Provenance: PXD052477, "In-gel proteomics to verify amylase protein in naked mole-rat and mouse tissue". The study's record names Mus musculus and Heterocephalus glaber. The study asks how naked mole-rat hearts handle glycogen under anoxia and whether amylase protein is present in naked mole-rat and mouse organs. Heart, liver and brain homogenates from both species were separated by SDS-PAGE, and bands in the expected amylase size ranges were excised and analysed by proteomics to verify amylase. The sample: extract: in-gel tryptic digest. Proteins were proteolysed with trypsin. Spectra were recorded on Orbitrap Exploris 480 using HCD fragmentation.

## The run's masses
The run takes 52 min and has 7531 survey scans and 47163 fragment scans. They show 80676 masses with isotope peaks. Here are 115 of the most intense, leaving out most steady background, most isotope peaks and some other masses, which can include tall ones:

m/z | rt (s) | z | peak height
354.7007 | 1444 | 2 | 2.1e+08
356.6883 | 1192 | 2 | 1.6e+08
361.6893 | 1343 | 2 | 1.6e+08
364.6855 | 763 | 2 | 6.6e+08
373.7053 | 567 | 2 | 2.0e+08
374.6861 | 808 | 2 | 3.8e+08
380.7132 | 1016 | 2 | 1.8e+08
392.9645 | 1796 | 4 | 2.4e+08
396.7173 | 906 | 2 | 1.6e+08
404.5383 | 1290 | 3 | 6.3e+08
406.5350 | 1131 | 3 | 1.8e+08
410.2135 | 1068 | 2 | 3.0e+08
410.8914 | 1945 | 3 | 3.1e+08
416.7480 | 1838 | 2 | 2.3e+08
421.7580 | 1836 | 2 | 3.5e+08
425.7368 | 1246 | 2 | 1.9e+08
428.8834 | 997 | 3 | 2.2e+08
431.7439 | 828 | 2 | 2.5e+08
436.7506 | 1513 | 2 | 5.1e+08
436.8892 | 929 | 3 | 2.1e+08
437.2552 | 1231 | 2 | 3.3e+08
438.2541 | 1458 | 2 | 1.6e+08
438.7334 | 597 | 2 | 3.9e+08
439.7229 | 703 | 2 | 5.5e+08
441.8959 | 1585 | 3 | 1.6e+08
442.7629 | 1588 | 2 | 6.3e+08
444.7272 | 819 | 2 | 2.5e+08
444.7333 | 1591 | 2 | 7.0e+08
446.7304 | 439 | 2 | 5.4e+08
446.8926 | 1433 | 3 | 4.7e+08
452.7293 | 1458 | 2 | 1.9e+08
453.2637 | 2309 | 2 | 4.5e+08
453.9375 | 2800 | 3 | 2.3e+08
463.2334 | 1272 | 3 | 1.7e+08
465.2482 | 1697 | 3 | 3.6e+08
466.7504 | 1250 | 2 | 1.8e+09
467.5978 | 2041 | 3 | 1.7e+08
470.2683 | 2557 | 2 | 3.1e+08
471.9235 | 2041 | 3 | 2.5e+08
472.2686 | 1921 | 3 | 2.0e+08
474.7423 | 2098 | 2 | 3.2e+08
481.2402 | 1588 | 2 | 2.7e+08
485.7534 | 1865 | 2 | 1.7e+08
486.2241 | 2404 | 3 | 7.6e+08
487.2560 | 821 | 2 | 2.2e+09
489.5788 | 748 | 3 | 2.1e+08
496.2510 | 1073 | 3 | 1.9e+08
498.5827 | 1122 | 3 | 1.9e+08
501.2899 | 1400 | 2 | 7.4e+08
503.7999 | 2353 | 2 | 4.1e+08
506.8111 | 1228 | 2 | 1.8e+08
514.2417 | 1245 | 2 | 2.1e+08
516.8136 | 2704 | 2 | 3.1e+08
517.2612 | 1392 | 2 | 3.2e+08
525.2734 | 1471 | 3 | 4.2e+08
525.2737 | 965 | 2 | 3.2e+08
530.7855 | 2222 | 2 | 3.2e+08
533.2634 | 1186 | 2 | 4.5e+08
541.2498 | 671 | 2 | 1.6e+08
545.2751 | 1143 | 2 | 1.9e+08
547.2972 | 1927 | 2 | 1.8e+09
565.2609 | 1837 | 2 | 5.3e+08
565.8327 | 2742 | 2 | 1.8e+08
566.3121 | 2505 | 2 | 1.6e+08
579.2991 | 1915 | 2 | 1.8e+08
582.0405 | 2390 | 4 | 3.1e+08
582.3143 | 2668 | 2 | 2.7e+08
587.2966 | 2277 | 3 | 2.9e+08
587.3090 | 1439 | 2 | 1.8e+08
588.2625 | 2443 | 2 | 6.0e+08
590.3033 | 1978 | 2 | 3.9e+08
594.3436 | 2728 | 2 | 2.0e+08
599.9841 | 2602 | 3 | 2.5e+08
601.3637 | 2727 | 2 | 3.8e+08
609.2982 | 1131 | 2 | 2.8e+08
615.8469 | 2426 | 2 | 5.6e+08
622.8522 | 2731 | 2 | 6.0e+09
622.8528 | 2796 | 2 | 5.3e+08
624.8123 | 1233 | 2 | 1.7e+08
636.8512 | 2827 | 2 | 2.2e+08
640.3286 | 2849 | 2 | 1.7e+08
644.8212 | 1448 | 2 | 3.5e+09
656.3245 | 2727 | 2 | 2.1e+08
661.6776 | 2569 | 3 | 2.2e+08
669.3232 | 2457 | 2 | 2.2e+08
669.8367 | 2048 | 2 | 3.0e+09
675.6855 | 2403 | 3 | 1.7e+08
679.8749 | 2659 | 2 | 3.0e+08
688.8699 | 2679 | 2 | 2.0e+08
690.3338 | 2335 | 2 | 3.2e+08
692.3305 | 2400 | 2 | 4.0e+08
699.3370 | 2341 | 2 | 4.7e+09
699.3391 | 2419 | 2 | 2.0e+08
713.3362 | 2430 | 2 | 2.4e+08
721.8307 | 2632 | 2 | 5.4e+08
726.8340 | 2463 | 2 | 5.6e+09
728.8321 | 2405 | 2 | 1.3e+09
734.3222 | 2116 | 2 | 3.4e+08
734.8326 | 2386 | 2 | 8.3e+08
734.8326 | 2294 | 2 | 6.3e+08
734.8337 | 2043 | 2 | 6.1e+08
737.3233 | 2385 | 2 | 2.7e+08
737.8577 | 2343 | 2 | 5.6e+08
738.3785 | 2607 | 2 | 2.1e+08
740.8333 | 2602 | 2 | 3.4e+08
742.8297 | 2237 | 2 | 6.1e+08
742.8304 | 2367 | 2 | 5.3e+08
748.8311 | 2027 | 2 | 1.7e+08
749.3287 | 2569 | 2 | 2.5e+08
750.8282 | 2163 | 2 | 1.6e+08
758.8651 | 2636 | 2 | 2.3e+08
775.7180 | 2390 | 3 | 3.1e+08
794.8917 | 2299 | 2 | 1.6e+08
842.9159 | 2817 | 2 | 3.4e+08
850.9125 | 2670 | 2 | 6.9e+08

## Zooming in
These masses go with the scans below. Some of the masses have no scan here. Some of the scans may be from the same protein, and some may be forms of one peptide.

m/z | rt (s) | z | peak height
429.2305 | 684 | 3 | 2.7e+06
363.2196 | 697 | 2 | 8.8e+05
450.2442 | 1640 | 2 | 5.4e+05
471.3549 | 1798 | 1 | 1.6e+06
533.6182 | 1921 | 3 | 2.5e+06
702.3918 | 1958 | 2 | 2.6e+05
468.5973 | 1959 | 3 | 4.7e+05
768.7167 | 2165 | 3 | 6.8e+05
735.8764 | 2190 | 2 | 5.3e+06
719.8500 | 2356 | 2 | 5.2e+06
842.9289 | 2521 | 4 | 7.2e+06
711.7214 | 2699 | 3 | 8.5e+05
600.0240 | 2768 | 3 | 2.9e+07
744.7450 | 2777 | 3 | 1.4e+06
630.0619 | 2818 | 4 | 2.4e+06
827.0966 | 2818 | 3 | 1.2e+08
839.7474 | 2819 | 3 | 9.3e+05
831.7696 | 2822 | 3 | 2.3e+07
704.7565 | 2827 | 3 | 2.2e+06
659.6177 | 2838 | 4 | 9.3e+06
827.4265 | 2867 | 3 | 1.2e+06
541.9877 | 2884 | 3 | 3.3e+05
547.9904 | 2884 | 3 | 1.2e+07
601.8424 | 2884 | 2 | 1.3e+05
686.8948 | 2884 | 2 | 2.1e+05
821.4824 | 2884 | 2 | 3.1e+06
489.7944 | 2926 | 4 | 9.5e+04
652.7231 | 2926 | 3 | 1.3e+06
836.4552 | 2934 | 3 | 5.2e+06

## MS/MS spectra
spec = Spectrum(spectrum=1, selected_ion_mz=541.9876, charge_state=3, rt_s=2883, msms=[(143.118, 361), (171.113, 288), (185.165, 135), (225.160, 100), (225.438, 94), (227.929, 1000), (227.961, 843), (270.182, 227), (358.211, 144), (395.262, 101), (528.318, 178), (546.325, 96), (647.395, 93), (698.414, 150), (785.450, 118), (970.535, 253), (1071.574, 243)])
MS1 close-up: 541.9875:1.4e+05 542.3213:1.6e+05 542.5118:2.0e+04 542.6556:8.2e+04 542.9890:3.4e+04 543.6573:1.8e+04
Fragment matches:
- a2, 143.118
- b2, 171.113
- b3, 270.182
- y4, 358.211
- y6, 528.318
- y8, 698.414
- y9, 785.450
- y12, 970.535
- y13, 1071.574
Ranked matches:
  GLVAVITGGASGLGLGT[-18.0106]AK | very low
Source protein: 3-hydroxyacyl-CoA dehydrogenase type-2 (Hsd17b10, G5BAY5, Heterocephalus glaber), if the peptide is right

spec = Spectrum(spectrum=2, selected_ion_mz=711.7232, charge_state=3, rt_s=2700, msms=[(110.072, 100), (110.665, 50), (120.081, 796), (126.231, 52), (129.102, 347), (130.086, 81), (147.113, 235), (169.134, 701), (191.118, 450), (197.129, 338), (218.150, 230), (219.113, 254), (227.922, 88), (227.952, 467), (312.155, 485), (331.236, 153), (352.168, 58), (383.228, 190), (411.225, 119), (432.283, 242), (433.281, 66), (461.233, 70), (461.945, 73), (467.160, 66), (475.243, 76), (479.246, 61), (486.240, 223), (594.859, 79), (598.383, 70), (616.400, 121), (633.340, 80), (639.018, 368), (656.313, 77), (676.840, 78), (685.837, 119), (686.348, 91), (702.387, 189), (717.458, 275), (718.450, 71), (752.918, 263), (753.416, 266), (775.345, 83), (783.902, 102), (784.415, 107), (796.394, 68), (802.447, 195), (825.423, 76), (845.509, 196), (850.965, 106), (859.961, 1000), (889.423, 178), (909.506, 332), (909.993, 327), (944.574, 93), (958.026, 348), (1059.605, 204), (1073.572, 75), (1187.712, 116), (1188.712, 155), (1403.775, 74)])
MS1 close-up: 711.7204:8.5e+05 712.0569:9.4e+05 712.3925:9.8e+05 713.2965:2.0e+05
Fragment matches:
- imm(F), 120.081
- y1-H2O, 129.102
- y1-NH3, 130.086
- y1, 147.113
- internal PV-CO, 169.134
- a2, 191.118
- internal PV, 197.129
- y2, 218.150
- b2, 219.113
- internal PVD, 312.155
- y3, 331.236
- internal PVDV, 411.225
- y4, 432.283
- y6-H2O, 598.383
- y6, 616.400
- y18+++, 639.018
- y13++, 702.387
- y7, 717.458
- y14++, 752.918
- y14++ 13C, 753.416
- y15++, 802.447
- y8, 845.509
- y16-H2O++, 850.965
- y16++, 859.961
- y17++, 909.506
- y9, 944.574
- y18++, 958.026
- y10, 1059.605
- y11, 1187.712
- y11 13C, 1188.712
- y13, 1403.775
Ranked matches:
  FAPVDVTSEKDVQTALTLAK | high
Source protein: 3-hydroxyacyl-CoA dehydrogenase type-2 (Hsd17b10, G5BAY5, Heterocephalus glaber)

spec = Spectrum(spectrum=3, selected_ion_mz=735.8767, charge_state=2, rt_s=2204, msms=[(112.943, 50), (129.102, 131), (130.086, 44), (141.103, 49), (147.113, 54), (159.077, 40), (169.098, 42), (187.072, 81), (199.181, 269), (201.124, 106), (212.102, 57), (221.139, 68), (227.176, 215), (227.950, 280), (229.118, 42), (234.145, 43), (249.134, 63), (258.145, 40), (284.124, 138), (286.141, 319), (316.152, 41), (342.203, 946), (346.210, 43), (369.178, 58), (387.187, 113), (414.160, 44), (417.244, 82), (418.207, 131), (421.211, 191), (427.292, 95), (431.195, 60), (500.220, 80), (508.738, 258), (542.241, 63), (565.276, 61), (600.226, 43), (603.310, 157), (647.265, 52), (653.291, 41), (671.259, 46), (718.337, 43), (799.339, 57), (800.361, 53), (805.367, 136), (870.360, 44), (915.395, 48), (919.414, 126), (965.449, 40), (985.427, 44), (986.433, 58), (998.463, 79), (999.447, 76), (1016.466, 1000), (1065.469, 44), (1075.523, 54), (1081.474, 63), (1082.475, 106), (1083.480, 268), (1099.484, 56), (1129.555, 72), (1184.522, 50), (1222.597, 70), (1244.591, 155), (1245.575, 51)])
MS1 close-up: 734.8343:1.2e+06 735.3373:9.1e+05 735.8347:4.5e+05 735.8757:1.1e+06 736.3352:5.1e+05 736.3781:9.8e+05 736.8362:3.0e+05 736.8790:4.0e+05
Fragment matches:
- y1-H2O, 129.102
- y1-NH3, 130.086
- y1, 147.113
- internal GE-CO, 159.077
- internal GE, 187.072
- a2, 199.181
- y2-NH3, 201.124
- internal PN, 212.102
- b2, 227.176
- internal LD, 229.118
- b3, 342.203
- y3, 346.210
- internal PNSD, 414.160
- y4, 417.244
- y10-NH3++, 500.220
- y10++, 508.738
- y11++, 565.276
- internal PNSDGE, 600.226
- y6, 603.310
- y7, 718.337
- y8, 805.367
- y9, 919.414
- y10-H2O, 998.463
- y10-NH3, 999.447
- y10, 1016.466
- y11, 1129.555
- y12, 1244.591
Ranked matches:
  LLDLPNSDGEAQAK | high
Source protein: 3-hydroxyacyl-CoA dehydrogenase type-2 (Hsd17b10, G5BAY5, Heterocephalus glaber)

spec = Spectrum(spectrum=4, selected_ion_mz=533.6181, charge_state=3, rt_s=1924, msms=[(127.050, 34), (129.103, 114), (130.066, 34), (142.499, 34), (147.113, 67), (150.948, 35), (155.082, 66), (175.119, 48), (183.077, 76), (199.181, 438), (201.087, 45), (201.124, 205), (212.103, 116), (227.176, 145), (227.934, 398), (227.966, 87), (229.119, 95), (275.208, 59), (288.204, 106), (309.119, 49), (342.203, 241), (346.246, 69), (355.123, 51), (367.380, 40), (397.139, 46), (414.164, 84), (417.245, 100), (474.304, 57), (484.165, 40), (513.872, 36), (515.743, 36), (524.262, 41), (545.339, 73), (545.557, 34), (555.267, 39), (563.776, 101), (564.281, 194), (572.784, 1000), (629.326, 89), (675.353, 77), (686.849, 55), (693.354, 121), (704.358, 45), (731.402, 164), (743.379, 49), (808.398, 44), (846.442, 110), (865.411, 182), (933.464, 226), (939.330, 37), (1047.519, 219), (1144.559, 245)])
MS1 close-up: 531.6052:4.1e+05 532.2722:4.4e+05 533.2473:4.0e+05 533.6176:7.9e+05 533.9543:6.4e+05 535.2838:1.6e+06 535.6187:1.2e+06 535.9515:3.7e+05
Compared with scan 3, this peptide measures about 128.09 Da heavier. Recurring here: that scan's b2, b3 and y1. Moved by the same mass: that scan's y3 to 474.304 (y4 here), y4 to 545.339 (y5 here), y6 to 731.402 (y7 here), y8 to 933.464 (y9 here), y10 to 1144.559 (y11 here).
Fragment matches:
- y1-H2O, 129.103
- y1, 147.113
- internal EA-H2O, 183.077
- a2, 199.181
- internal EA, 201.087
- internal LD-CO, 201.124
- internal PN, 212.103
- b2, 227.176
- internal LD, 229.119
- y2, 275.208
- b3, 342.203
- y3, 346.246
- internal PNSD, 414.164
- y4, 474.304
- y10-NH3++, 515.743
- y10++, 524.262
- y5, 545.339
- y11-H2O++, 563.776
- y11++, 572.784
- y12++, 629.326
- y7, 731.402
- y14++, 743.379
- y9, 933.464
- y11, 1144.559
Ranked matches:
  LLDLPNSDGEAQAKK | high
Source protein: 3-hydroxyacyl-CoA dehydrogenase type-2 (Hsd17b10, G5BAY5, Heterocephalus glaber)

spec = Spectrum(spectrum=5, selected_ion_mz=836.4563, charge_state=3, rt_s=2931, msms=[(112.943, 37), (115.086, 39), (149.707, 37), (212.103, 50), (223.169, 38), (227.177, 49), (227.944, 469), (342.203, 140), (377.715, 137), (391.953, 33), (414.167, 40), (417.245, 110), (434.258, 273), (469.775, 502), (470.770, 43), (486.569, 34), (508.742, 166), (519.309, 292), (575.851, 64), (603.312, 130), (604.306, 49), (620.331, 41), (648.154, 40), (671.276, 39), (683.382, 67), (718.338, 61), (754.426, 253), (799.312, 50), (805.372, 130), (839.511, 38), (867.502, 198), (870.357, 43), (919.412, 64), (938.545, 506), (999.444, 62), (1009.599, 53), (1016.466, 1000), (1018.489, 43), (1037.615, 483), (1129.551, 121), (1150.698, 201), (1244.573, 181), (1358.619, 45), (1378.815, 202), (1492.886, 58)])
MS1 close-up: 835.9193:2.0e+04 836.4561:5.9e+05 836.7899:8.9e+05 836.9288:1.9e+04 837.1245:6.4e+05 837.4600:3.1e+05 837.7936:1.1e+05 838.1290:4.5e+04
Compared with scan 3, this peptide measures about 1036.61 Da heavier. Shared peaks include that scan's y6, y7, y8, y9, y10, y10++, y11 and y12. Moved by the same mass: scan 3's b3 to 1378.815 (b13 here).
Fragment matches:
- internal PN, 212.103
- internal LL, 227.177
- internal LVE, 342.203
- b7++, 377.715
- y4, 417.245
- b8++, 434.258
- b9++, 469.775
- y10++, 508.742
- b10++, 519.309
- b11++, 575.851
- y6, 603.312
- b6, 683.382
- y7, 718.338
- b7, 754.426
- y8, 805.372
- a8, 839.511
- b8, 867.502
- y9, 919.412
- b9, 938.545
- y10-NH3, 999.444
- y10, 1016.466
- b10, 1037.615
- y11, 1129.551
- b11, 1150.698
- y12, 1244.573
- b13, 1378.815
Ranked matches:
  RLVEQGAIAVLLDLPNSDGEAQAK | high
Source protein: 3-hydroxyacyl-CoA dehydrogenase type-2 (Hsd17b10, G5BAY5, Heterocephalus glaber)

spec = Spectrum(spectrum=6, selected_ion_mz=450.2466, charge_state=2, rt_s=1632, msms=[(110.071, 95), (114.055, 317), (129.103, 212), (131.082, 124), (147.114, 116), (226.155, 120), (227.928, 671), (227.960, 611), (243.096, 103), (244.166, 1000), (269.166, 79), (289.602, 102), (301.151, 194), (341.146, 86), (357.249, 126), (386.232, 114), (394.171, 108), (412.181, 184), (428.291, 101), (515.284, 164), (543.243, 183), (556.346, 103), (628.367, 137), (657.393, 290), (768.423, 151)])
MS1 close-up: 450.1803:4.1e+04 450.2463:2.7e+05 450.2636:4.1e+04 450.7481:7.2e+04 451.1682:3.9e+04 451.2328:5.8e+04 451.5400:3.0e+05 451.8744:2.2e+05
Fragment matches:
- b1, 114.055
- y1-H2O, 129.103
- y1, 147.114
- y2-H2O, 226.155
- b2, 243.096
- y2, 244.166
- internal TQA, 301.151
- y3, 357.249
- y4, 428.291
- b5, 543.243
- y5, 556.346
- y6, 657.393
- y7-H2O, 768.423
Ranked matches:
  [+42.0106]-AETQALPK | high
Source protein: Protein HTATIP2 (Htatip2, A0AAX6PI09, Heterocephalus glaber)

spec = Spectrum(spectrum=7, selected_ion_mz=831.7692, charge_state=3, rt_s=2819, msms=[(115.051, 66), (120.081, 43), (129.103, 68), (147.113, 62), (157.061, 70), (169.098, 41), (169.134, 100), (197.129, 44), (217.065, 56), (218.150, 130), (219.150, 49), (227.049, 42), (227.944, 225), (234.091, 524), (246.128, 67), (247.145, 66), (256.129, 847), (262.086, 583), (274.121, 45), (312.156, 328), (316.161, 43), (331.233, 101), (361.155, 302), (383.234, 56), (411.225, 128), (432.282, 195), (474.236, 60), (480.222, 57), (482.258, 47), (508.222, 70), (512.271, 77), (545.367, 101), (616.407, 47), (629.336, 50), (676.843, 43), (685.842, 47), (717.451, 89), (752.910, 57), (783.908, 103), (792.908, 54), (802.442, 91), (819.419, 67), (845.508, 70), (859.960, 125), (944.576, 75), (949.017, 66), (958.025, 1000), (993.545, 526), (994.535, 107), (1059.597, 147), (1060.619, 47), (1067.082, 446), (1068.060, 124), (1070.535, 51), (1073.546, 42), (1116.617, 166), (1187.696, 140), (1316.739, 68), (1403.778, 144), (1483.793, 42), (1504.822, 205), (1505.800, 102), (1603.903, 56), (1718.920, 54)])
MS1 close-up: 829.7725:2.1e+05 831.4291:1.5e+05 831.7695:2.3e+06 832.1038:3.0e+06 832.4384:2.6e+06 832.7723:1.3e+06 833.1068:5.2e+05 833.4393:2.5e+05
Against scan 2, this peptide measures about 360.14 Da heavier. Recurring here: scan 2's y9, y10, y11, y13, y14++, y15++, y16++ and y18++.
Fragment matches:
- imm(F), 120.081
- y1-H2O, 129.103
- y1, 147.113
- internal AP, 169.098
- internal PV-CO, 169.134
- internal PV, 197.129
- y2, 218.150
- internal VF-CO, 219.150
- a2, 234.091
- internal C[+71.0371]V-CO, 246.128
- internal VF, 247.145
- b2, 262.086
- internal C[+71.0371]V, 274.121
- internal PVD, 312.156
- y3, 331.233
- b3, 361.155
- internal PVDV, 411.225
- y4, 432.282
- b4, 508.222
- internal PVDVT, 512.271
- y5, 545.367
- y6, 616.407
- y7, 717.451
- y14++, 752.910
- y15++, 802.442
- y8, 845.508
- y16++, 859.960
- y9, 944.576
- y18-H2O++, 949.017
- y18++, 958.025
- y19++, 993.545
- y10, 1059.597
- y20++, 1067.082
- y21++, 1116.617
- y11, 1187.696
- y12, 1316.739
- y13, 1403.778
- y14, 1504.822
- y15, 1603.903
- y16, 1718.920
Ranked matches:
  SC[+71.0371]VFAPVDVTSEKDVQTALTLAK | medium
Source protein: 3-hydroxyacyl-CoA dehydrogenase type-2 (Hsd17b10, G5BAY5, Heterocephalus glaber), if the peptide is right

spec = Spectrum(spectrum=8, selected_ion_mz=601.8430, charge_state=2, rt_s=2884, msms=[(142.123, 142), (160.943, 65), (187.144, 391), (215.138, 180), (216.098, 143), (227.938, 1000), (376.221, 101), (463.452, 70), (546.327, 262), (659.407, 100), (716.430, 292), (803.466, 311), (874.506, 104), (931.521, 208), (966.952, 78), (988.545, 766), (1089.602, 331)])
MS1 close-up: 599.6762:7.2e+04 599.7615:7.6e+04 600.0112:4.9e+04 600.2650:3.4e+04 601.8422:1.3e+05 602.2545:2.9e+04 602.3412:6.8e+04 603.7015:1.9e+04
Fragment matches:
- a2, 187.144
- b2, 215.138
- internal TGG, 216.098
- y4, 376.221
- y6, 546.327
- y7, 659.407
- y8, 716.430
- y9, 803.466
- y10, 874.506
- y11, 931.521
- y12, 988.545
- y13, 1089.602
Ranked matches:
  ITGGASGLGLGTAK | high
Source protein: 3-hydroxyacyl-CoA dehydrogenase type-2 (Hsd17b10, G5BAY5, Heterocephalus glaber)

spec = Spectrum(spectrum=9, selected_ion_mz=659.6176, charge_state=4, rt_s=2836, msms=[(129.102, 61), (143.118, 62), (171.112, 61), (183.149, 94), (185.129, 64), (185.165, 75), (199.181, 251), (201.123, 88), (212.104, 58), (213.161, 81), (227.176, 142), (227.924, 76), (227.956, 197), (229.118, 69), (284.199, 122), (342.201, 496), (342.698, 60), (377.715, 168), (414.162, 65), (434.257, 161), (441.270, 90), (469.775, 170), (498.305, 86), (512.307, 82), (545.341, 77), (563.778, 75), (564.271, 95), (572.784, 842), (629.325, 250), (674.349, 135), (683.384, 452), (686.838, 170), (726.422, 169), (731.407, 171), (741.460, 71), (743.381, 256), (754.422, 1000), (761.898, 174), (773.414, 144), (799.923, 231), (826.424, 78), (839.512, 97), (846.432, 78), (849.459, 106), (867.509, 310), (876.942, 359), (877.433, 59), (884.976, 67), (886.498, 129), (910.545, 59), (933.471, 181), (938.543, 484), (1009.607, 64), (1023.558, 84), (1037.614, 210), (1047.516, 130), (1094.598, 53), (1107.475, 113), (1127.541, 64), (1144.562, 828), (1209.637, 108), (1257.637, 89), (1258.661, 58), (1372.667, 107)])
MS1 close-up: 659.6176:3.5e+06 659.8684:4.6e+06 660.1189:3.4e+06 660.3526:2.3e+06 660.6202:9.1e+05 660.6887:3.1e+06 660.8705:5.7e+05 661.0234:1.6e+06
Compared with scan 5, this peptide measures about 128.09 Da heavier. Recurring here: scan 5's b6, b7, b7++, b8, b8++, b9, b9++ and b10. Shifted by that mass: that scan's y4 to 545.341 (y5 here), y6 to 731.407 (y7 here), y7 to 846.432 (y8 here), y8 to 933.471 (y9 here), y9 to 1047.516 (y10 here).
Fragment matches:
- y1-H2O, 129.102
- internal AV-CO, 143.118
- internal AV, 171.112
- internal AI, 185.129
- internal LV-CO, 185.165
- internal VE-CO, 201.123
- internal PN, 212.104
- internal LV, 213.161
- internal VE, 229.118
- internal IAV, 284.199
- internal LVE, 342.201
- b7++, 377.715
- internal PNSD, 414.162
- b8++, 434.257
- internal VLLD, 441.270
- b9++, 469.775
- b4, 498.305
- y5, 545.341
- y11-H2O++, 563.778
- y11-NH3++, 564.271
- y11++, 572.784
- y12++, 629.325
- b6, 683.384
- y13++, 686.838
- a7, 726.422
- y7, 731.407
- y14++, 743.381
- b7, 754.422
- y15++, 799.923
- a8, 839.512
- y8, 846.432
- y16++, 849.459
- b8, 867.509
- y17++, 884.976
- a9, 910.545
- y9, 933.471
- b9, 938.543
- b10, 1037.614
- y10, 1047.516
- y11-NH3, 1127.541
- y11, 1144.562
- y12, 1257.637
- y13, 1372.667
Ranked matches:
  RLVEQGAIAVLLDLPNSDGEAQAKK | high
Source protein: 3-hydroxyacyl-CoA dehydrogenase type-2 (Hsd17b10, G5BAY5, Heterocephalus glaber)
Apparently also in the isolation window: ILTEAEIDAHLVALAERD, charge 3, m/z 660.35; its peaks: b2 227.176, y6 674.349, y7 773.414, y8 886.498, y9 1023.558, y10 1094.598

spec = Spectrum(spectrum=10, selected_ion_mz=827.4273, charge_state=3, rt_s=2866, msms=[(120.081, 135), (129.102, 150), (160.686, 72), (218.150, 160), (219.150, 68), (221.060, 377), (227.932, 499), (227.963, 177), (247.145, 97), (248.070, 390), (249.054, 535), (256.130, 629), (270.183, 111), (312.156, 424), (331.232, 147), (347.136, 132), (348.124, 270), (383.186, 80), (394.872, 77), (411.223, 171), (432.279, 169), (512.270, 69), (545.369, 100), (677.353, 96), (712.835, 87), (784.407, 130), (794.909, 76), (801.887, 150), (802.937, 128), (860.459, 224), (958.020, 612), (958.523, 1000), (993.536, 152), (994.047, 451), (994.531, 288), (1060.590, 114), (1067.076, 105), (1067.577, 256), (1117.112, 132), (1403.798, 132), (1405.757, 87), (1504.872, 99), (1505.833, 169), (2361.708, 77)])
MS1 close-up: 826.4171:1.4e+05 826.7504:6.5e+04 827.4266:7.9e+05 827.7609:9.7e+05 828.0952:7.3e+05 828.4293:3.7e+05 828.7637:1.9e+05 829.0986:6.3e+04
Compared with scan 2, the neutral mass is about 347.11 Da heavier. Shared peaks include that scan's y2, y3 and y4.
Fragment matches:
- imm(F), 120.081
- y1-H2O, 129.102
- y2, 218.150
- b2, 248.070
- internal PVD, 312.156
- y3, 331.232
- b3, 347.136
- internal PVDV, 411.223
- y4, 432.279
- internal PVDVT, 512.270
- y5, 545.369
- y15++, 802.937
- y16++, 860.459
- y18++, 958.523
- y19++, 994.047
- y10, 1060.590
- y20++, 1067.577
- y21++, 1117.112
- y14, 1505.833
Ranked matches:
  SC[+57.0215]VFAPVDVTSEKDVQ[+0.9840]TALTLAK | fairly high
Source protein: 3-hydroxyacyl-CoA dehydrogenase type-2 (Hsd17b10, G5BAY5, Heterocephalus glaber)

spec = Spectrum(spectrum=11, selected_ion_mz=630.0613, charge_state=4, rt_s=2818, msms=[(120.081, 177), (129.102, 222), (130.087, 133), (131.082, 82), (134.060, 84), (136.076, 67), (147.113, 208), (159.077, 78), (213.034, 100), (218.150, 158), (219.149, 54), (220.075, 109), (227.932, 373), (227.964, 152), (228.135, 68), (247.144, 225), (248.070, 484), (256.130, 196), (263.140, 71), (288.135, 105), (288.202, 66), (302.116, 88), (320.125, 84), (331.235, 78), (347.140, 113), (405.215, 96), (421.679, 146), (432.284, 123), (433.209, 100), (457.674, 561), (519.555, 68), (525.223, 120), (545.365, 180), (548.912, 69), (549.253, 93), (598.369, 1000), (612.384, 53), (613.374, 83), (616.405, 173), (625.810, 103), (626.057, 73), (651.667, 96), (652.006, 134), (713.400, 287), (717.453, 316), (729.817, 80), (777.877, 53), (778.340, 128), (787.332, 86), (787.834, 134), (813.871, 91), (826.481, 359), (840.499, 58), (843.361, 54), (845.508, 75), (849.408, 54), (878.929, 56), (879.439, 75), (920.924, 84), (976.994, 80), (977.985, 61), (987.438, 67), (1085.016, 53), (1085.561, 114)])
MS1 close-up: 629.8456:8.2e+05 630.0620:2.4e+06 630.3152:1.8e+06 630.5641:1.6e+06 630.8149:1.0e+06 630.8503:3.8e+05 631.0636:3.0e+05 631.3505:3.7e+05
Compared with scan 10, the neutral mass is about 36.96 Da heavier. Recurring here: scan 10's b2, b3, y2, y3, y4 and y5. Moved by the same mass, divided by the ion's charge: that scan's y16++ to 878.929, y18++ to 976.994.
Fragment matches:
- imm(F), 120.081
- y1-H2O, 129.102
- y1-NH3, 130.087
- y1, 147.113
- y2, 218.150
- a2, 220.075
- b2, 248.070
- y3, 331.235
- b3, 347.140
- y4, 432.284
- y5, 545.365
- y6, 616.405
- precursor-NH3++++, 625.810
- precursor-NH3++++ 13C, 626.057
- y18+++, 651.667
- y18+++ 13C, 652.006
- y7, 717.453
- b13++, 729.817
- b14++, 787.332
- b14++ 13C, 787.834
- y8, 845.508
- y16++, 878.929
- y18++, 976.994
Ranked matches:
  SC[+57.0215]VFAPVDVTSEKDVQTALTLAK plus a calcium ion in place of two protons (+37.947 Da), site not determined | fairly high
Source protein: 3-hydroxyacyl-CoA dehydrogenase type-2 (Hsd17b10, G5BAY5, Heterocephalus glaber)

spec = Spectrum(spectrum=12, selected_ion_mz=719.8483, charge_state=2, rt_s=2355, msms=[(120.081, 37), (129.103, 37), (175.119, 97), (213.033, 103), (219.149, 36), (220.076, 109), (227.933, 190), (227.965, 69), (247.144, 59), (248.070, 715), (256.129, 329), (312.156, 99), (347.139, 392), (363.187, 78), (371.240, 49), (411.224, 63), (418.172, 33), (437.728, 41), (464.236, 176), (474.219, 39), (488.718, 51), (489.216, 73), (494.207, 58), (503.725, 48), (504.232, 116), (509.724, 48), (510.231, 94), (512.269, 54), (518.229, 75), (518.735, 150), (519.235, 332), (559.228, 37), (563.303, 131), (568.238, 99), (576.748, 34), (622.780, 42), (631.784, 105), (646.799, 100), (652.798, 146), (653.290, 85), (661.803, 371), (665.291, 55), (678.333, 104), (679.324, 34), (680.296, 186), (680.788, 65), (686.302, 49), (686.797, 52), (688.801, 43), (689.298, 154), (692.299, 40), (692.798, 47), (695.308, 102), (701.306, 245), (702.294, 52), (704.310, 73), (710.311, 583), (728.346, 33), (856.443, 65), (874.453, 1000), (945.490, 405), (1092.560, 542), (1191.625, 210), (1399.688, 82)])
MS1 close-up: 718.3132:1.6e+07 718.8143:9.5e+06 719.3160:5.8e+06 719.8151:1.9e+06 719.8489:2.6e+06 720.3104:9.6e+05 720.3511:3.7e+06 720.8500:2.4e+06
Relative to scan 10, the neutral mass is about 1041.58 Da lighter. Recurring here: that scan's b2 and b3. Moved by the same mass, divided by the ion's charge: scan 10's y18++ to 437.728 (y8++ here).
Fragment matches:
- imm(F), 120.081
- y1-H2O, 129.103
- internal VF-CO, 219.149
- a2, 220.076
- internal VF, 247.144
- b2, 248.070
- internal PVD, 312.156
- b3, 347.139
- y3, 363.187
- internal PVDV, 411.224
- y8++, 437.728
- y4, 464.236
- b4, 494.207
- internal PVDVT, 512.269
- y5, 563.303
- y6, 678.333
- y8-H2O, 856.443
- y8, 874.453
- y9, 945.490
- y10, 1092.560
- y11, 1191.625
Ranked matches:
  SC[+57.0215]VFAPVDVTSEK | high
Source protein: 3-hydroxyacyl-CoA dehydrogenase type-2 (Hsd17b10, G5BAY5, Heterocephalus glaber)

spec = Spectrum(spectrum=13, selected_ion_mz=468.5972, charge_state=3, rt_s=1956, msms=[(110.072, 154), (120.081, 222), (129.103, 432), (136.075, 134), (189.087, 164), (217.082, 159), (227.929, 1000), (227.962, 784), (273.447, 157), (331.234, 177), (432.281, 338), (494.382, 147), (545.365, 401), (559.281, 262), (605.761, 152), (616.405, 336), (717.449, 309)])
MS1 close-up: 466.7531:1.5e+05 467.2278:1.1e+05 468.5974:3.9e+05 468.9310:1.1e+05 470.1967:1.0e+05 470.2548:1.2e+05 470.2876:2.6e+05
Against scan 2, this peptide measures about 729.38 Da lighter. Shared peaks include scan 2's y3, y4, y6 and y7.
Fragment matches:
- y1-H2O, 129.103
- a2, 189.087
- b2, 217.082
- y3, 331.234
- y4, 432.281
- y5, 545.365
- b5, 559.281
- y6, 616.405
- y7, 717.449
Ranked matches:
  SEKDVQTALTLAK | high
Source protein: 3-hydroxyacyl-CoA dehydrogenase type-2 (Hsd17b10, G5BAY5, Heterocephalus glaber)

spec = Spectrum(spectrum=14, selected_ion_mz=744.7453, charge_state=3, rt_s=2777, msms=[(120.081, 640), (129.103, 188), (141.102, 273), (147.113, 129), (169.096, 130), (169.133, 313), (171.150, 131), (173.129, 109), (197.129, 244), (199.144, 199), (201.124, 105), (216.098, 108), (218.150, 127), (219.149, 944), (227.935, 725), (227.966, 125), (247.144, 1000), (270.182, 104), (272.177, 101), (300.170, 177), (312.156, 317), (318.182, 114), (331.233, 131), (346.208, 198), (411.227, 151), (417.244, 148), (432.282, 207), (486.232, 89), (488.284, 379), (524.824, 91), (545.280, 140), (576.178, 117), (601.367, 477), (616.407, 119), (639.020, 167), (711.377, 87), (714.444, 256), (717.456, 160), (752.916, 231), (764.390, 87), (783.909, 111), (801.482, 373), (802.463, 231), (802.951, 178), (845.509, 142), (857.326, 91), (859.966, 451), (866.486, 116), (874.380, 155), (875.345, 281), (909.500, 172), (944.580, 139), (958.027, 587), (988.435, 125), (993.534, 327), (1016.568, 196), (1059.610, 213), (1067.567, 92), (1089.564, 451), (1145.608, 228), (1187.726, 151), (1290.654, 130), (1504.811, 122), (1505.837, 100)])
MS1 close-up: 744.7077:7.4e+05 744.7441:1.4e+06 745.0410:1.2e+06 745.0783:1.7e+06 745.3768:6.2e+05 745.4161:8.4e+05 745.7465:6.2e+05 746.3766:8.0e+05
Against scan 2, the neutral mass is about 99.07 Da heavier. Shared peaks include scan 2's y9, y10, y14++, y15++, y16++, y17++, y18++ and y18+++. Shifted by that mass: that scan's b2 to 318.182 (b3 here).
Fragment matches:
- imm(F), 120.081
- y1-H2O, 129.103
- internal AP-CO, 141.102
- y1, 147.113
- internal AP, 169.096
- internal PV-CO, 169.133
- internal PV, 197.129
- y2-NH3, 201.124
- y2, 218.150
- a2, 219.149
- b2, 247.144
- b3-H2O, 300.170
- internal PVD, 312.156
- b3, 318.182
- y3, 331.233
- internal PVDV, 411.227
- y4, 432.282
- y6, 616.407
- y18+++, 639.020
- y7, 717.456
- y14++, 752.916
- y15++, 802.463
- y8, 845.509
- y16++, 859.966
- y17++, 909.500
- y9, 944.580
- y18++, 958.027
- y19++, 993.534
- y10, 1059.610
- y14, 1504.811
Ranked matches:
  VFAPVDVTSEKDVQTALTLAK | high
Source protein: 3-hydroxyacyl-CoA dehydrogenase type-2 (Hsd17b10, G5BAY5, Heterocephalus glaber)

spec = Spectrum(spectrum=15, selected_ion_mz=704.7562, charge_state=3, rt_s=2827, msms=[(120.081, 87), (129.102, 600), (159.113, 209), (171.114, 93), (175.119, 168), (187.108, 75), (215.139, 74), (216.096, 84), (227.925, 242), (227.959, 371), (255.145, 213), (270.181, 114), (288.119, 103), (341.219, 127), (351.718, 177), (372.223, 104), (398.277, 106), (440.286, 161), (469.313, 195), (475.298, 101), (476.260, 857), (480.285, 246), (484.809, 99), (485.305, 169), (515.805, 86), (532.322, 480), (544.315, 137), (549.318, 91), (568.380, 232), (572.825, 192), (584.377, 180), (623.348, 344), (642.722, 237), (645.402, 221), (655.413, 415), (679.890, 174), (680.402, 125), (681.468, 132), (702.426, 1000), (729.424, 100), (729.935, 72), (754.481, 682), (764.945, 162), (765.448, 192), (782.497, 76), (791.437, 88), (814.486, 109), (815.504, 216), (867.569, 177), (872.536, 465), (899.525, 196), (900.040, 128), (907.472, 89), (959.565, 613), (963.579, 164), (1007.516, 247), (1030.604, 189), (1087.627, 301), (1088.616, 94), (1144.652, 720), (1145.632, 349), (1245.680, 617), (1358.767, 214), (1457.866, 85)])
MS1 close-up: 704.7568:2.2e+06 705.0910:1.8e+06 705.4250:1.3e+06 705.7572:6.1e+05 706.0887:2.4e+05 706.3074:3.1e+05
Fragment matches:
- a2, 159.113
- internal GL, 171.114
- y1, 175.119
- b2, 187.108
- internal IT, 215.139
- internal TGG, 216.096
- internal GLV, 270.181
- internal GLVA, 341.219
- y7++, 351.718
- b4, 372.223
- internal VKGL, 398.277
- y4, 475.298
- y10++, 480.285
- b10++, 484.809
- b5, 485.305
- y11++, 515.805
- y5, 532.322
- y12++, 544.315
- y13++, 572.825
- b6, 584.377
- y14++, 623.348
- y21+++, 642.722
- y6, 645.402
- b7, 655.413
- y15++, 679.890
- y7, 702.426
- y16++, 729.424
- b8, 754.481
- y17++, 764.945
- y17++ 13C, 765.448
- y18++, 814.486
- y8, 815.504
- b9, 867.569
- y9, 872.536
- y20++, 899.525
- y10, 959.565
- y21++, 963.579
- y11, 1030.604
- y12, 1087.627
- y13, 1144.652
- y14, 1245.680
- y15, 1358.767
- y16, 1457.866
Ranked matches:
  SVKGLVAVITGGASGLGLGTAKR | high
Source protein: 3-hydroxyacyl-CoA dehydrogenase type-2 (Hsd17b10, G5BAY5, Heterocephalus glaber)

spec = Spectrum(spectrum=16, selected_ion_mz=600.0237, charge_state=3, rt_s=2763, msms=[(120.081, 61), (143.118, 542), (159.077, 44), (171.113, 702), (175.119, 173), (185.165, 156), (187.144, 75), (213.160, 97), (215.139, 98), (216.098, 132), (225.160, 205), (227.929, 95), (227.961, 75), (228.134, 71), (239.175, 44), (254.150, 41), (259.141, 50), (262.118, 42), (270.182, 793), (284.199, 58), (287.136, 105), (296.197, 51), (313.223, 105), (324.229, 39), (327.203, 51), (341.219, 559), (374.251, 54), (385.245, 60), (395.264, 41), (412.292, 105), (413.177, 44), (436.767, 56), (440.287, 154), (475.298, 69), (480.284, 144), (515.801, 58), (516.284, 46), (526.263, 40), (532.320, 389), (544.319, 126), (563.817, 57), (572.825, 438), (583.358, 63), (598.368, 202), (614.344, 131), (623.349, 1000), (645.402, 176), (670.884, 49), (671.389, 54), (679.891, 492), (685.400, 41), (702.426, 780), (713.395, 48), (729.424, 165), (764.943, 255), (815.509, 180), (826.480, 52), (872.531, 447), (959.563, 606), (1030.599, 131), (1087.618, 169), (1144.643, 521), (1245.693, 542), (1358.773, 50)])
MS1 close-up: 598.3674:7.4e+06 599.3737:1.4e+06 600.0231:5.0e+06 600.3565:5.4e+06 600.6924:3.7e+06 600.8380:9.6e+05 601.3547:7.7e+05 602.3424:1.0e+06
Compared with scan 15, the neutral mass is about 314.20 Da lighter. Shared peaks include that scan's y13, y13++, y14, y14++, y15, y15++, y16++ and y17++. Moved by the same mass: that scan's b5 to 171.113 (b2 here), b6 to 270.182 (b3 here), b7 to 341.219 (b4 here), b8 to 440.287 (b5 here).
Fragment matches:
- a2, 143.118
- internal TG, 159.077
- b2, 171.113
- y1, 175.119
- internal LV-CO, 185.165
- internal IT-CO, 187.144
- internal LV, 213.160
- internal IT, 215.139
- internal TGG, 216.098
- internal GLG, 228.134
- b3, 270.182
- internal LVA, 284.199
- internal TGGA, 287.136
- a4, 313.223
- b4, 341.219
- y3, 374.251
- internal AVIT, 385.245
- a5, 412.292
- y9++, 436.767
- b5, 440.287
- y4, 475.298
- y10++, 480.284
- y11++, 515.801
- y5, 532.320
- y12++, 544.319
- y13-H2O++, 563.817
- y13++, 572.825
- y14-H2O++, 614.344
- y14++, 623.349
- y6, 645.402
- y15-H2O++, 670.884
- y15-H2O++ 13C, 671.389
- y15++, 679.891
- y7-NH3, 685.400
- y7, 702.426
- y16++, 729.424
- y17++, 764.943
- y8, 815.509
- y9, 872.531
- y10, 959.563
- y11, 1030.599
- y12, 1087.618
- y13, 1144.643
- y14, 1245.693
- y15, 1358.773
Ranked matches:
  GLVAVITGGASGLGLGTAKR | high
Source protein: 3-hydroxyacyl-CoA dehydrogenase type-2 (Hsd17b10, G5BAY5, Heterocephalus glaber)

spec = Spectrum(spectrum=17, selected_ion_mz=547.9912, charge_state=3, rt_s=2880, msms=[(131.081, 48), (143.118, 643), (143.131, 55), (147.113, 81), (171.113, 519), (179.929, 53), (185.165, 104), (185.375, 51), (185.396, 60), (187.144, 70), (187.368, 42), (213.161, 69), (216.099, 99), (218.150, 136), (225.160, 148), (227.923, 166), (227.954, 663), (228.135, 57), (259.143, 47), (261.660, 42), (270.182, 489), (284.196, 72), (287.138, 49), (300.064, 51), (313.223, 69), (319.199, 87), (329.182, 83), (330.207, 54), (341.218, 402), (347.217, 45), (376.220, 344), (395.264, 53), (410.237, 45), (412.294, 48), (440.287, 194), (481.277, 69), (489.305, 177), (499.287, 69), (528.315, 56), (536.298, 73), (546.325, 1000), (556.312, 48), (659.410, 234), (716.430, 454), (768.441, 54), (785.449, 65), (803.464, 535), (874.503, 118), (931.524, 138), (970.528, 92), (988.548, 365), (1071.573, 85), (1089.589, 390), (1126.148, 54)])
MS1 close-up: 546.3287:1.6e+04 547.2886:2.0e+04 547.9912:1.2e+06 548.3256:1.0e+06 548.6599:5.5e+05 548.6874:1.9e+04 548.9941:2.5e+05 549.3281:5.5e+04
Against scan 16, the neutral mass is about 156.10 Da lighter. The peaks in common include that scan's b2, b3, b4 and b5. Shifted by that mass: scan 16's y3 to 218.150 (y2 here), y4 to 319.199 (y3 here), y5 to 376.220 (y4 here), y6 to 489.305 (y5 here), y7 to 546.325 (y6 here).
Fragment matches:
- a2, 143.118
- y1, 147.113
- b2, 171.113
- internal LV-CO, 185.165
- internal LV, 213.161
- internal TGG, 216.099
- y2, 218.150
- internal GLG, 228.135
- b3, 270.182
- internal LVA, 284.196
- internal TGGA, 287.138
- a4, 313.223
- y3, 319.199
- internal ITGG, 329.182
- y7++, 330.207
- b4, 341.218
- y4, 376.220
- a5, 412.294
- b5, 440.287
- y5, 489.305
- y6-H2O, 528.315
- y13-H2O++, 536.298
- y6, 546.325
- y7, 659.410
- y8, 716.430
- y9-H2O, 785.449
- y9, 803.464
- y10, 874.503
- y11, 931.524
- y12-H2O, 970.528
- y12, 988.548
- y13-H2O, 1071.573
- y13, 1089.589
Ranked matches:
  GLVAVITGGASGLGLGTAK | high
Source protein: 3-hydroxyacyl-CoA dehydrogenase type-2 (Hsd17b10, G5BAY5, Heterocephalus glaber)

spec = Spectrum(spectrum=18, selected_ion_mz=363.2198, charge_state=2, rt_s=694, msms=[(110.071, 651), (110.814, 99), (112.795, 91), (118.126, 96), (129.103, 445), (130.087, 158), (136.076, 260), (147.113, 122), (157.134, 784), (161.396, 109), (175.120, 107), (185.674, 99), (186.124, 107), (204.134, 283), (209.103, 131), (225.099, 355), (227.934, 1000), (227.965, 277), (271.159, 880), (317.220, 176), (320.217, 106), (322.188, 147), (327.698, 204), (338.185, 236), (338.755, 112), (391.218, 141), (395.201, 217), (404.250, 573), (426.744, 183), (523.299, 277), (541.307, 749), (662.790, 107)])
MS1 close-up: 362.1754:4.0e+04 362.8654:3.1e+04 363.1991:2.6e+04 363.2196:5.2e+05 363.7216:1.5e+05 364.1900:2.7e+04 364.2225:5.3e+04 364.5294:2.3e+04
Fragment matches:
- imm(H), 110.071
- y1-H2O, 129.103
- y1-NH3, 130.087
- y1, 147.113
- a2, 157.134
- y2-H2O, 186.124
- y2, 204.134
- internal HS, 225.099
- y5++, 271.159
- y3, 317.220
- b3, 322.188
- y6++, 327.698
- internal IHS, 338.185
- internal HSLG, 395.201
- y4, 404.250
- y5-H2O, 523.299
- y5, 541.307
Ranked matches:
  AIHSLGK | high
Source protein: Protein HTATIP2 (Htatip2, A0AAX6PI09, Heterocephalus glaber)

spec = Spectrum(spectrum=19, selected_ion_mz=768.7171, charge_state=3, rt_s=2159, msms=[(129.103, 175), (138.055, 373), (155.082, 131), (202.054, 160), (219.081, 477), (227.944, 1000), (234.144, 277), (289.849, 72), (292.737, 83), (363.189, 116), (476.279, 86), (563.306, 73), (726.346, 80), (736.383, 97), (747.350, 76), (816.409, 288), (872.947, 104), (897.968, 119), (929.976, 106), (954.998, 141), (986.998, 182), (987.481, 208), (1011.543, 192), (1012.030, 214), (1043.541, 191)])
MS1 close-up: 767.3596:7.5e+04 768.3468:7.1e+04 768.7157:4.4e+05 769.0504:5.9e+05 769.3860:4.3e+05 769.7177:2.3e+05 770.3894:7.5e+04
Fragment matches:
- y1-H2O, 129.103
- b2-CH4SO, 155.082
- b2, 219.081
- y2, 234.144
- y3, 363.189
- y4, 476.279
- y14++, 816.409
- y15++, 872.947
- y16++, 929.976
- y17-CH4SO++, 954.998
- y17++, 986.998
- y18-CH4SO++, 1011.543
- y18++, 1043.541
Ranked matches:
  AM[+15.9949]LNNLVRPGDQQM[+15.9949]EVLESK | fairly high
Source protein: Protein HTATIP2 (Htatip2, A0AAX6PI09, Heterocephalus glaber)

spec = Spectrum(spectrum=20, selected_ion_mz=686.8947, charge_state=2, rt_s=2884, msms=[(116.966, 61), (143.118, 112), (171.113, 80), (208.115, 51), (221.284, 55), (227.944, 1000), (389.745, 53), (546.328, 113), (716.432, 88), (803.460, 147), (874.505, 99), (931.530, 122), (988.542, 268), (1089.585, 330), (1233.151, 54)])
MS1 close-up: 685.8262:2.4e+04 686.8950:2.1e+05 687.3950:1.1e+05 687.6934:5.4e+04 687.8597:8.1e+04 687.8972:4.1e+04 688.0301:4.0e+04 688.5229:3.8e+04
Against scan 8, the neutral mass is about 170.10 Da heavier. The two peak together, so the shorter may have broken off the longer in the ion source. Recurring here: that scan's y6, y8, y9, y10, y11, y12 and y13.
Fragment matches:
- a2, 143.118
- b2, 171.113
- y6, 546.328
- y8, 716.432
- y9, 803.460
- y10, 874.505
- y11, 931.530
- y12, 988.542
- y13, 1089.585
Ranked matches:
  AVITGGASGLGLGTAK | high
Source protein: 3-hydroxyacyl-CoA dehydrogenase type-2 (Hsd17b10, G5BAY5, Heterocephalus glaber)

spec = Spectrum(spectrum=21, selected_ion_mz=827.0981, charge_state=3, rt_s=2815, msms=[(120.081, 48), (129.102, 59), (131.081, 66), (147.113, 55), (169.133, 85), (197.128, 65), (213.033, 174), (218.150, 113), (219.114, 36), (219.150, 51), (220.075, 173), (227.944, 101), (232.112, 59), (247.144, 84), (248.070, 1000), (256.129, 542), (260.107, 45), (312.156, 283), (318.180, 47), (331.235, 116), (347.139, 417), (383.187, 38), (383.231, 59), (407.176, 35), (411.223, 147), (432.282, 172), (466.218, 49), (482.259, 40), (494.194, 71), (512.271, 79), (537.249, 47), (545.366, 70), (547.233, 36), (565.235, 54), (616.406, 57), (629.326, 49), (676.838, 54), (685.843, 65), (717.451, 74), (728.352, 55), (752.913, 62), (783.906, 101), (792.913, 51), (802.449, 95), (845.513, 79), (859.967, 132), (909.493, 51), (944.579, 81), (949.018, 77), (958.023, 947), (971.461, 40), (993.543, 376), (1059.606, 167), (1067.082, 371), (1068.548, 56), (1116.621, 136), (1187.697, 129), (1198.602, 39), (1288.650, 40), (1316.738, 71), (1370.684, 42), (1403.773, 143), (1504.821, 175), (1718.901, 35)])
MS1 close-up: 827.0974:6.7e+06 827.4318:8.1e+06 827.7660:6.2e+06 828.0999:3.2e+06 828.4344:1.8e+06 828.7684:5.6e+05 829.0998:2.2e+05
Relative to scan 10, this peptide measures about 0.99 Da lighter. The peaks in common include scan 10's b2, b3, y2, y3, y4 and y5. Moved by the same mass, divided by the ion's charge: scan 10's y10 to 1059.606, y14 to 1504.821, y15++ to 802.449, y16++ to 859.967, y18++ to 958.023.
Fragment matches:
- imm(F), 120.081
- y1-H2O, 129.102
- y1, 147.113
- internal PV-CO, 169.133
- internal PV, 197.128
- y2, 218.150
- internal FA, 219.114
- internal VF-CO, 219.150
- a2, 220.075
- internal C[+57.0215]V-CO, 232.112
- internal VF, 247.144
- b2, 248.070
- internal C[+57.0215]V, 260.107
- internal PVD, 312.156
- internal VFA, 318.180
- y3, 331.235
- b3, 347.139
- internal C[+57.0215]VF, 407.176
- internal PVDV, 411.223
- y4, 432.282
- internal PVDVT, 512.271
- y5, 545.366
- b5-H2O, 547.233
- y6, 616.406
- y7, 717.451
- y14++, 752.913
- y15++, 802.449
- y8, 845.513
- y16++, 859.967
- y17++, 909.493
- y9, 944.579
- y18-H2O++, 949.018
- y18++, 958.023
- y19++, 993.543
- y10, 1059.606
- y20++, 1067.082
- y21++, 1116.621
- y11, 1187.697
- y12, 1316.738
- y13, 1403.773
- y14, 1504.821
Ranked matches:
  SC[+57.0215]VFAPVDVTSEKDVQTALTLAK | high
Source protein: 3-hydroxyacyl-CoA dehydrogenase type-2 (Hsd17b10, G5BAY5, Heterocephalus glaber)

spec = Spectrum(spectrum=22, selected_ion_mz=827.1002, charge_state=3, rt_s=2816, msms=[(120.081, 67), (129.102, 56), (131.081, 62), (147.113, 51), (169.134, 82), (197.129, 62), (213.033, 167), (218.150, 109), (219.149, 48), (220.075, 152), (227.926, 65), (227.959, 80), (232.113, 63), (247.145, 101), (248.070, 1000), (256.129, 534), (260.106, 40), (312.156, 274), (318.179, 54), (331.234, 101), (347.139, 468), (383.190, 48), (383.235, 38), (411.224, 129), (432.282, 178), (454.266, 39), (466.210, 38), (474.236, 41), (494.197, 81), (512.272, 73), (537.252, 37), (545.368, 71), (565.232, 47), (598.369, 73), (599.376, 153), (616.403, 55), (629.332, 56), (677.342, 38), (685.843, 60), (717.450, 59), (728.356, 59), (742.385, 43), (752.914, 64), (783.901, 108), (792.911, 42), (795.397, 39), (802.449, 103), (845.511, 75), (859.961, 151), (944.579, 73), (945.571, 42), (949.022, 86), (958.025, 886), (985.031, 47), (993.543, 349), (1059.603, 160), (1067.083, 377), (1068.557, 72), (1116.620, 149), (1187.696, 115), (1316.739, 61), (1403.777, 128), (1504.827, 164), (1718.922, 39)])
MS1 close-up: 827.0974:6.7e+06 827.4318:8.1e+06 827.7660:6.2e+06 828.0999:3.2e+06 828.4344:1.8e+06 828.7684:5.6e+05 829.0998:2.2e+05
Same precursor as scan 21 and at about the same time. The peaks in common include that scan's y14, y14++, y15++, y16++, y18++, y19++, y20++ and y21++.
Fragment matches:
- imm(F), 120.081
- y1-H2O, 129.102
- y1, 147.113
- internal PV-CO, 169.134
- internal PV, 197.129
- y2, 218.150
- internal VF-CO, 219.149
- a2, 220.075
- internal C[+57.0215]V-CO, 232.113
- internal VF, 247.145
- b2, 248.070
- internal C[+57.0215]V, 260.106
- internal PVD, 312.156
- internal VFA, 318.179
- y3, 331.234
- b3, 347.139
- internal PVDV, 411.224
- y4, 432.282
- internal PVDVT, 512.272
- y5, 545.368
- y6-NH3, 599.376
- y6, 616.403
- y7, 717.450
- y14++, 752.914
- y15++, 802.449
- y8, 845.511
- y16++, 859.961
- y9, 944.579
- y18-H2O++, 949.022
- y18++, 958.025
- y19-NH3++, 985.031
- y19++, 993.543
- y10, 1059.603
- y20++, 1067.083
- y21++, 1116.620
- y11, 1187.696
- y12, 1316.739
- y13, 1403.777
- y14, 1504.827
- y16, 1718.922
Ranked matches:
  SC[+57.0215]VFAPVDVTSEKDVQTALTLAK | high
Source protein: 3-hydroxyacyl-CoA dehydrogenase type-2 (Hsd17b10, G5BAY5, Heterocephalus glaber)

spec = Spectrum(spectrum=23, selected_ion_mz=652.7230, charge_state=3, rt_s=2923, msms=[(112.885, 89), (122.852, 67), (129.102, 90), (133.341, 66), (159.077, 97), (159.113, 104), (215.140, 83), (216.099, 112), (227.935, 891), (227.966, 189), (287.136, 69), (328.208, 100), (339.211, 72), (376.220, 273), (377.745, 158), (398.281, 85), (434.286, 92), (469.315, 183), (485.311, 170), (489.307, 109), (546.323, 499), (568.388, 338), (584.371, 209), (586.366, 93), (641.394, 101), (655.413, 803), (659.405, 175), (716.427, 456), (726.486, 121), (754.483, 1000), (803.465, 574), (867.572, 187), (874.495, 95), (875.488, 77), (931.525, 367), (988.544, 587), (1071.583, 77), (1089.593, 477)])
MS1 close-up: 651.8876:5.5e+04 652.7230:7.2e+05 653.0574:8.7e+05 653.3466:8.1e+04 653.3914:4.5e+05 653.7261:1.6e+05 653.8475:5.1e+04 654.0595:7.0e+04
Compared with scan 15, the neutral mass is about 156.10 Da lighter. Recurring here: scan 15's b5, b6, b7, b8 and b9. Moved by the same mass: that scan's y5 to 376.220 (y4 here), y6 to 489.307 (y5 here), y7 to 546.323 (y6 here), y8 to 659.405 (y7 here), y9 to 716.427 (y8 here).
Fragment matches:
- y1-H2O, 129.102
- internal TG, 159.077
- a2, 159.113
- internal IT, 215.140
- internal TGG, 216.099
- internal TGGA, 287.136
- b7++, 328.208
- y4, 376.220
- b8++, 377.745
- b9++, 434.286
- b5, 485.311
- y5, 489.307
- y6, 546.323
- b6, 584.371
- y7-H2O, 641.394
- b7, 655.413
- y7, 659.405
- y8, 716.427
- a8, 726.486
- b8, 754.483
- y9, 803.465
- b9, 867.572
- y10, 874.495
- y11, 931.525
- y12, 988.544
- y13-H2O, 1071.583
- y13, 1089.593
Ranked matches:
  SVKGLVAVITGGASGLGLGTAK | high
Source protein: 3-hydroxyacyl-CoA dehydrogenase type-2 (Hsd17b10, G5BAY5, Heterocephalus glaber)

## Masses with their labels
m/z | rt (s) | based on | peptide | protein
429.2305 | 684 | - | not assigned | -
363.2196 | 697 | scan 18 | AIHSLGK | Htatip2
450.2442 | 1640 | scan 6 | [+42.0106]-AETQALPK | Htatip2
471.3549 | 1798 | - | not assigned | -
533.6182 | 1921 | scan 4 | LLDLPNSDGEAQAKK | Hsd17b10
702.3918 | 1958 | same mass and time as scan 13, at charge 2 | SEKDVQTALTLAK | Hsd17b10
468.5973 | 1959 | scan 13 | SEKDVQTALTLAK | Hsd17b10
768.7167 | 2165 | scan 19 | AM[+15.9949]LNNLVRPGDQQM[+15.9949]EVLESK | Htatip2
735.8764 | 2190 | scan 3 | LLDLPNSDGEAQAK | Hsd17b10
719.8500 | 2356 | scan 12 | SC[+57.0215]VFAPVDVTSEK | Hsd17b10
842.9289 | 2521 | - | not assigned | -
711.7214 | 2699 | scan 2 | FAPVDVTSEKDVQTALTLAK | Hsd17b10
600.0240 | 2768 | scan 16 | GLVAVITGGASGLGLGTAKR | Hsd17b10
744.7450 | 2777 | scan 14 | VFAPVDVTSEKDVQTALTLAK | Hsd17b10
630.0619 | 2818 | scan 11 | SC[+57.0215]VFAPVDVTSEKDVQTALTLAK, carrying a calcium ion in place of two protons (+37.947 Da) at an undetermined site | Hsd17b10
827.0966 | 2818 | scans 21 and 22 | SC[+57.0215]VFAPVDVTSEKDVQTALTLAK | Hsd17b10
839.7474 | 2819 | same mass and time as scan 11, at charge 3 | SC[+57.0215]VFAPVDVTSEKDVQTALTLAK, carrying a calcium ion in place of two protons (+37.947 Da) at an undetermined site | Hsd17b10
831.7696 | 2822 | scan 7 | SC[+71.0371]VFAPVDVTSEKDVQTALTLAK (uncertain) | Hsd17b10, if the peptide is right
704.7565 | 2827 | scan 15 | SVKGLVAVITGGASGLGLGTAKR | Hsd17b10
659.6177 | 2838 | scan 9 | RLVEQGAIAVLLDLPNSDGEAQAKK | Hsd17b10
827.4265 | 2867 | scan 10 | SC[+57.0215]VFAPVDVTSEKDVQ[+0.9840]TALTLAK | Hsd17b10
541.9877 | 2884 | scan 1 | GLVAVITGGASGLGLGT[-18.0106]AK (only a guess) | Hsd17b10, if the peptide is right
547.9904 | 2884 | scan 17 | GLVAVITGGASGLGLGTAK | Hsd17b10
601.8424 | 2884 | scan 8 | ITGGASGLGLGTAK | Hsd17b10
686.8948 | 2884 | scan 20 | AVITGGASGLGLGTAK | Hsd17b10
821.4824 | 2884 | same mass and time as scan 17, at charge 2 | GLVAVITGGASGLGLGTAK | Hsd17b10
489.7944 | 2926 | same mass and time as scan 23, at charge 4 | SVKGLVAVITGGASGLGLGTAK | Hsd17b10
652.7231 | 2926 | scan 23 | SVKGLVAVITGGASGLGLGTAK | Hsd17b10
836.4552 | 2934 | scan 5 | RLVEQGAIAVLLDLPNSDGEAQAK | Hsd17b10

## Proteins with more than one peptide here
- Scans 2, 3, 4, 5, 8, 9, 10, 11, 12, 13, 14, 15, 16, 17, 20, 21, 22 and 23: 15 peptides of 3-hydroxyacyl-CoA dehydrogenase type-2 (Hsd17b10, G5BAY5, Heterocephalus glaber). These scans cover residues 7-53 and 57-79 of its 261 residues. Scans 1 and 7 may belong here too.
- Scans 6, 18 and 19: 3 peptides of Protein HTATIP2 (Htatip2, A0AAX6PI09, Heterocephalus glaber). These scans cover residues 35-42 and 242-268 of its 275 residues.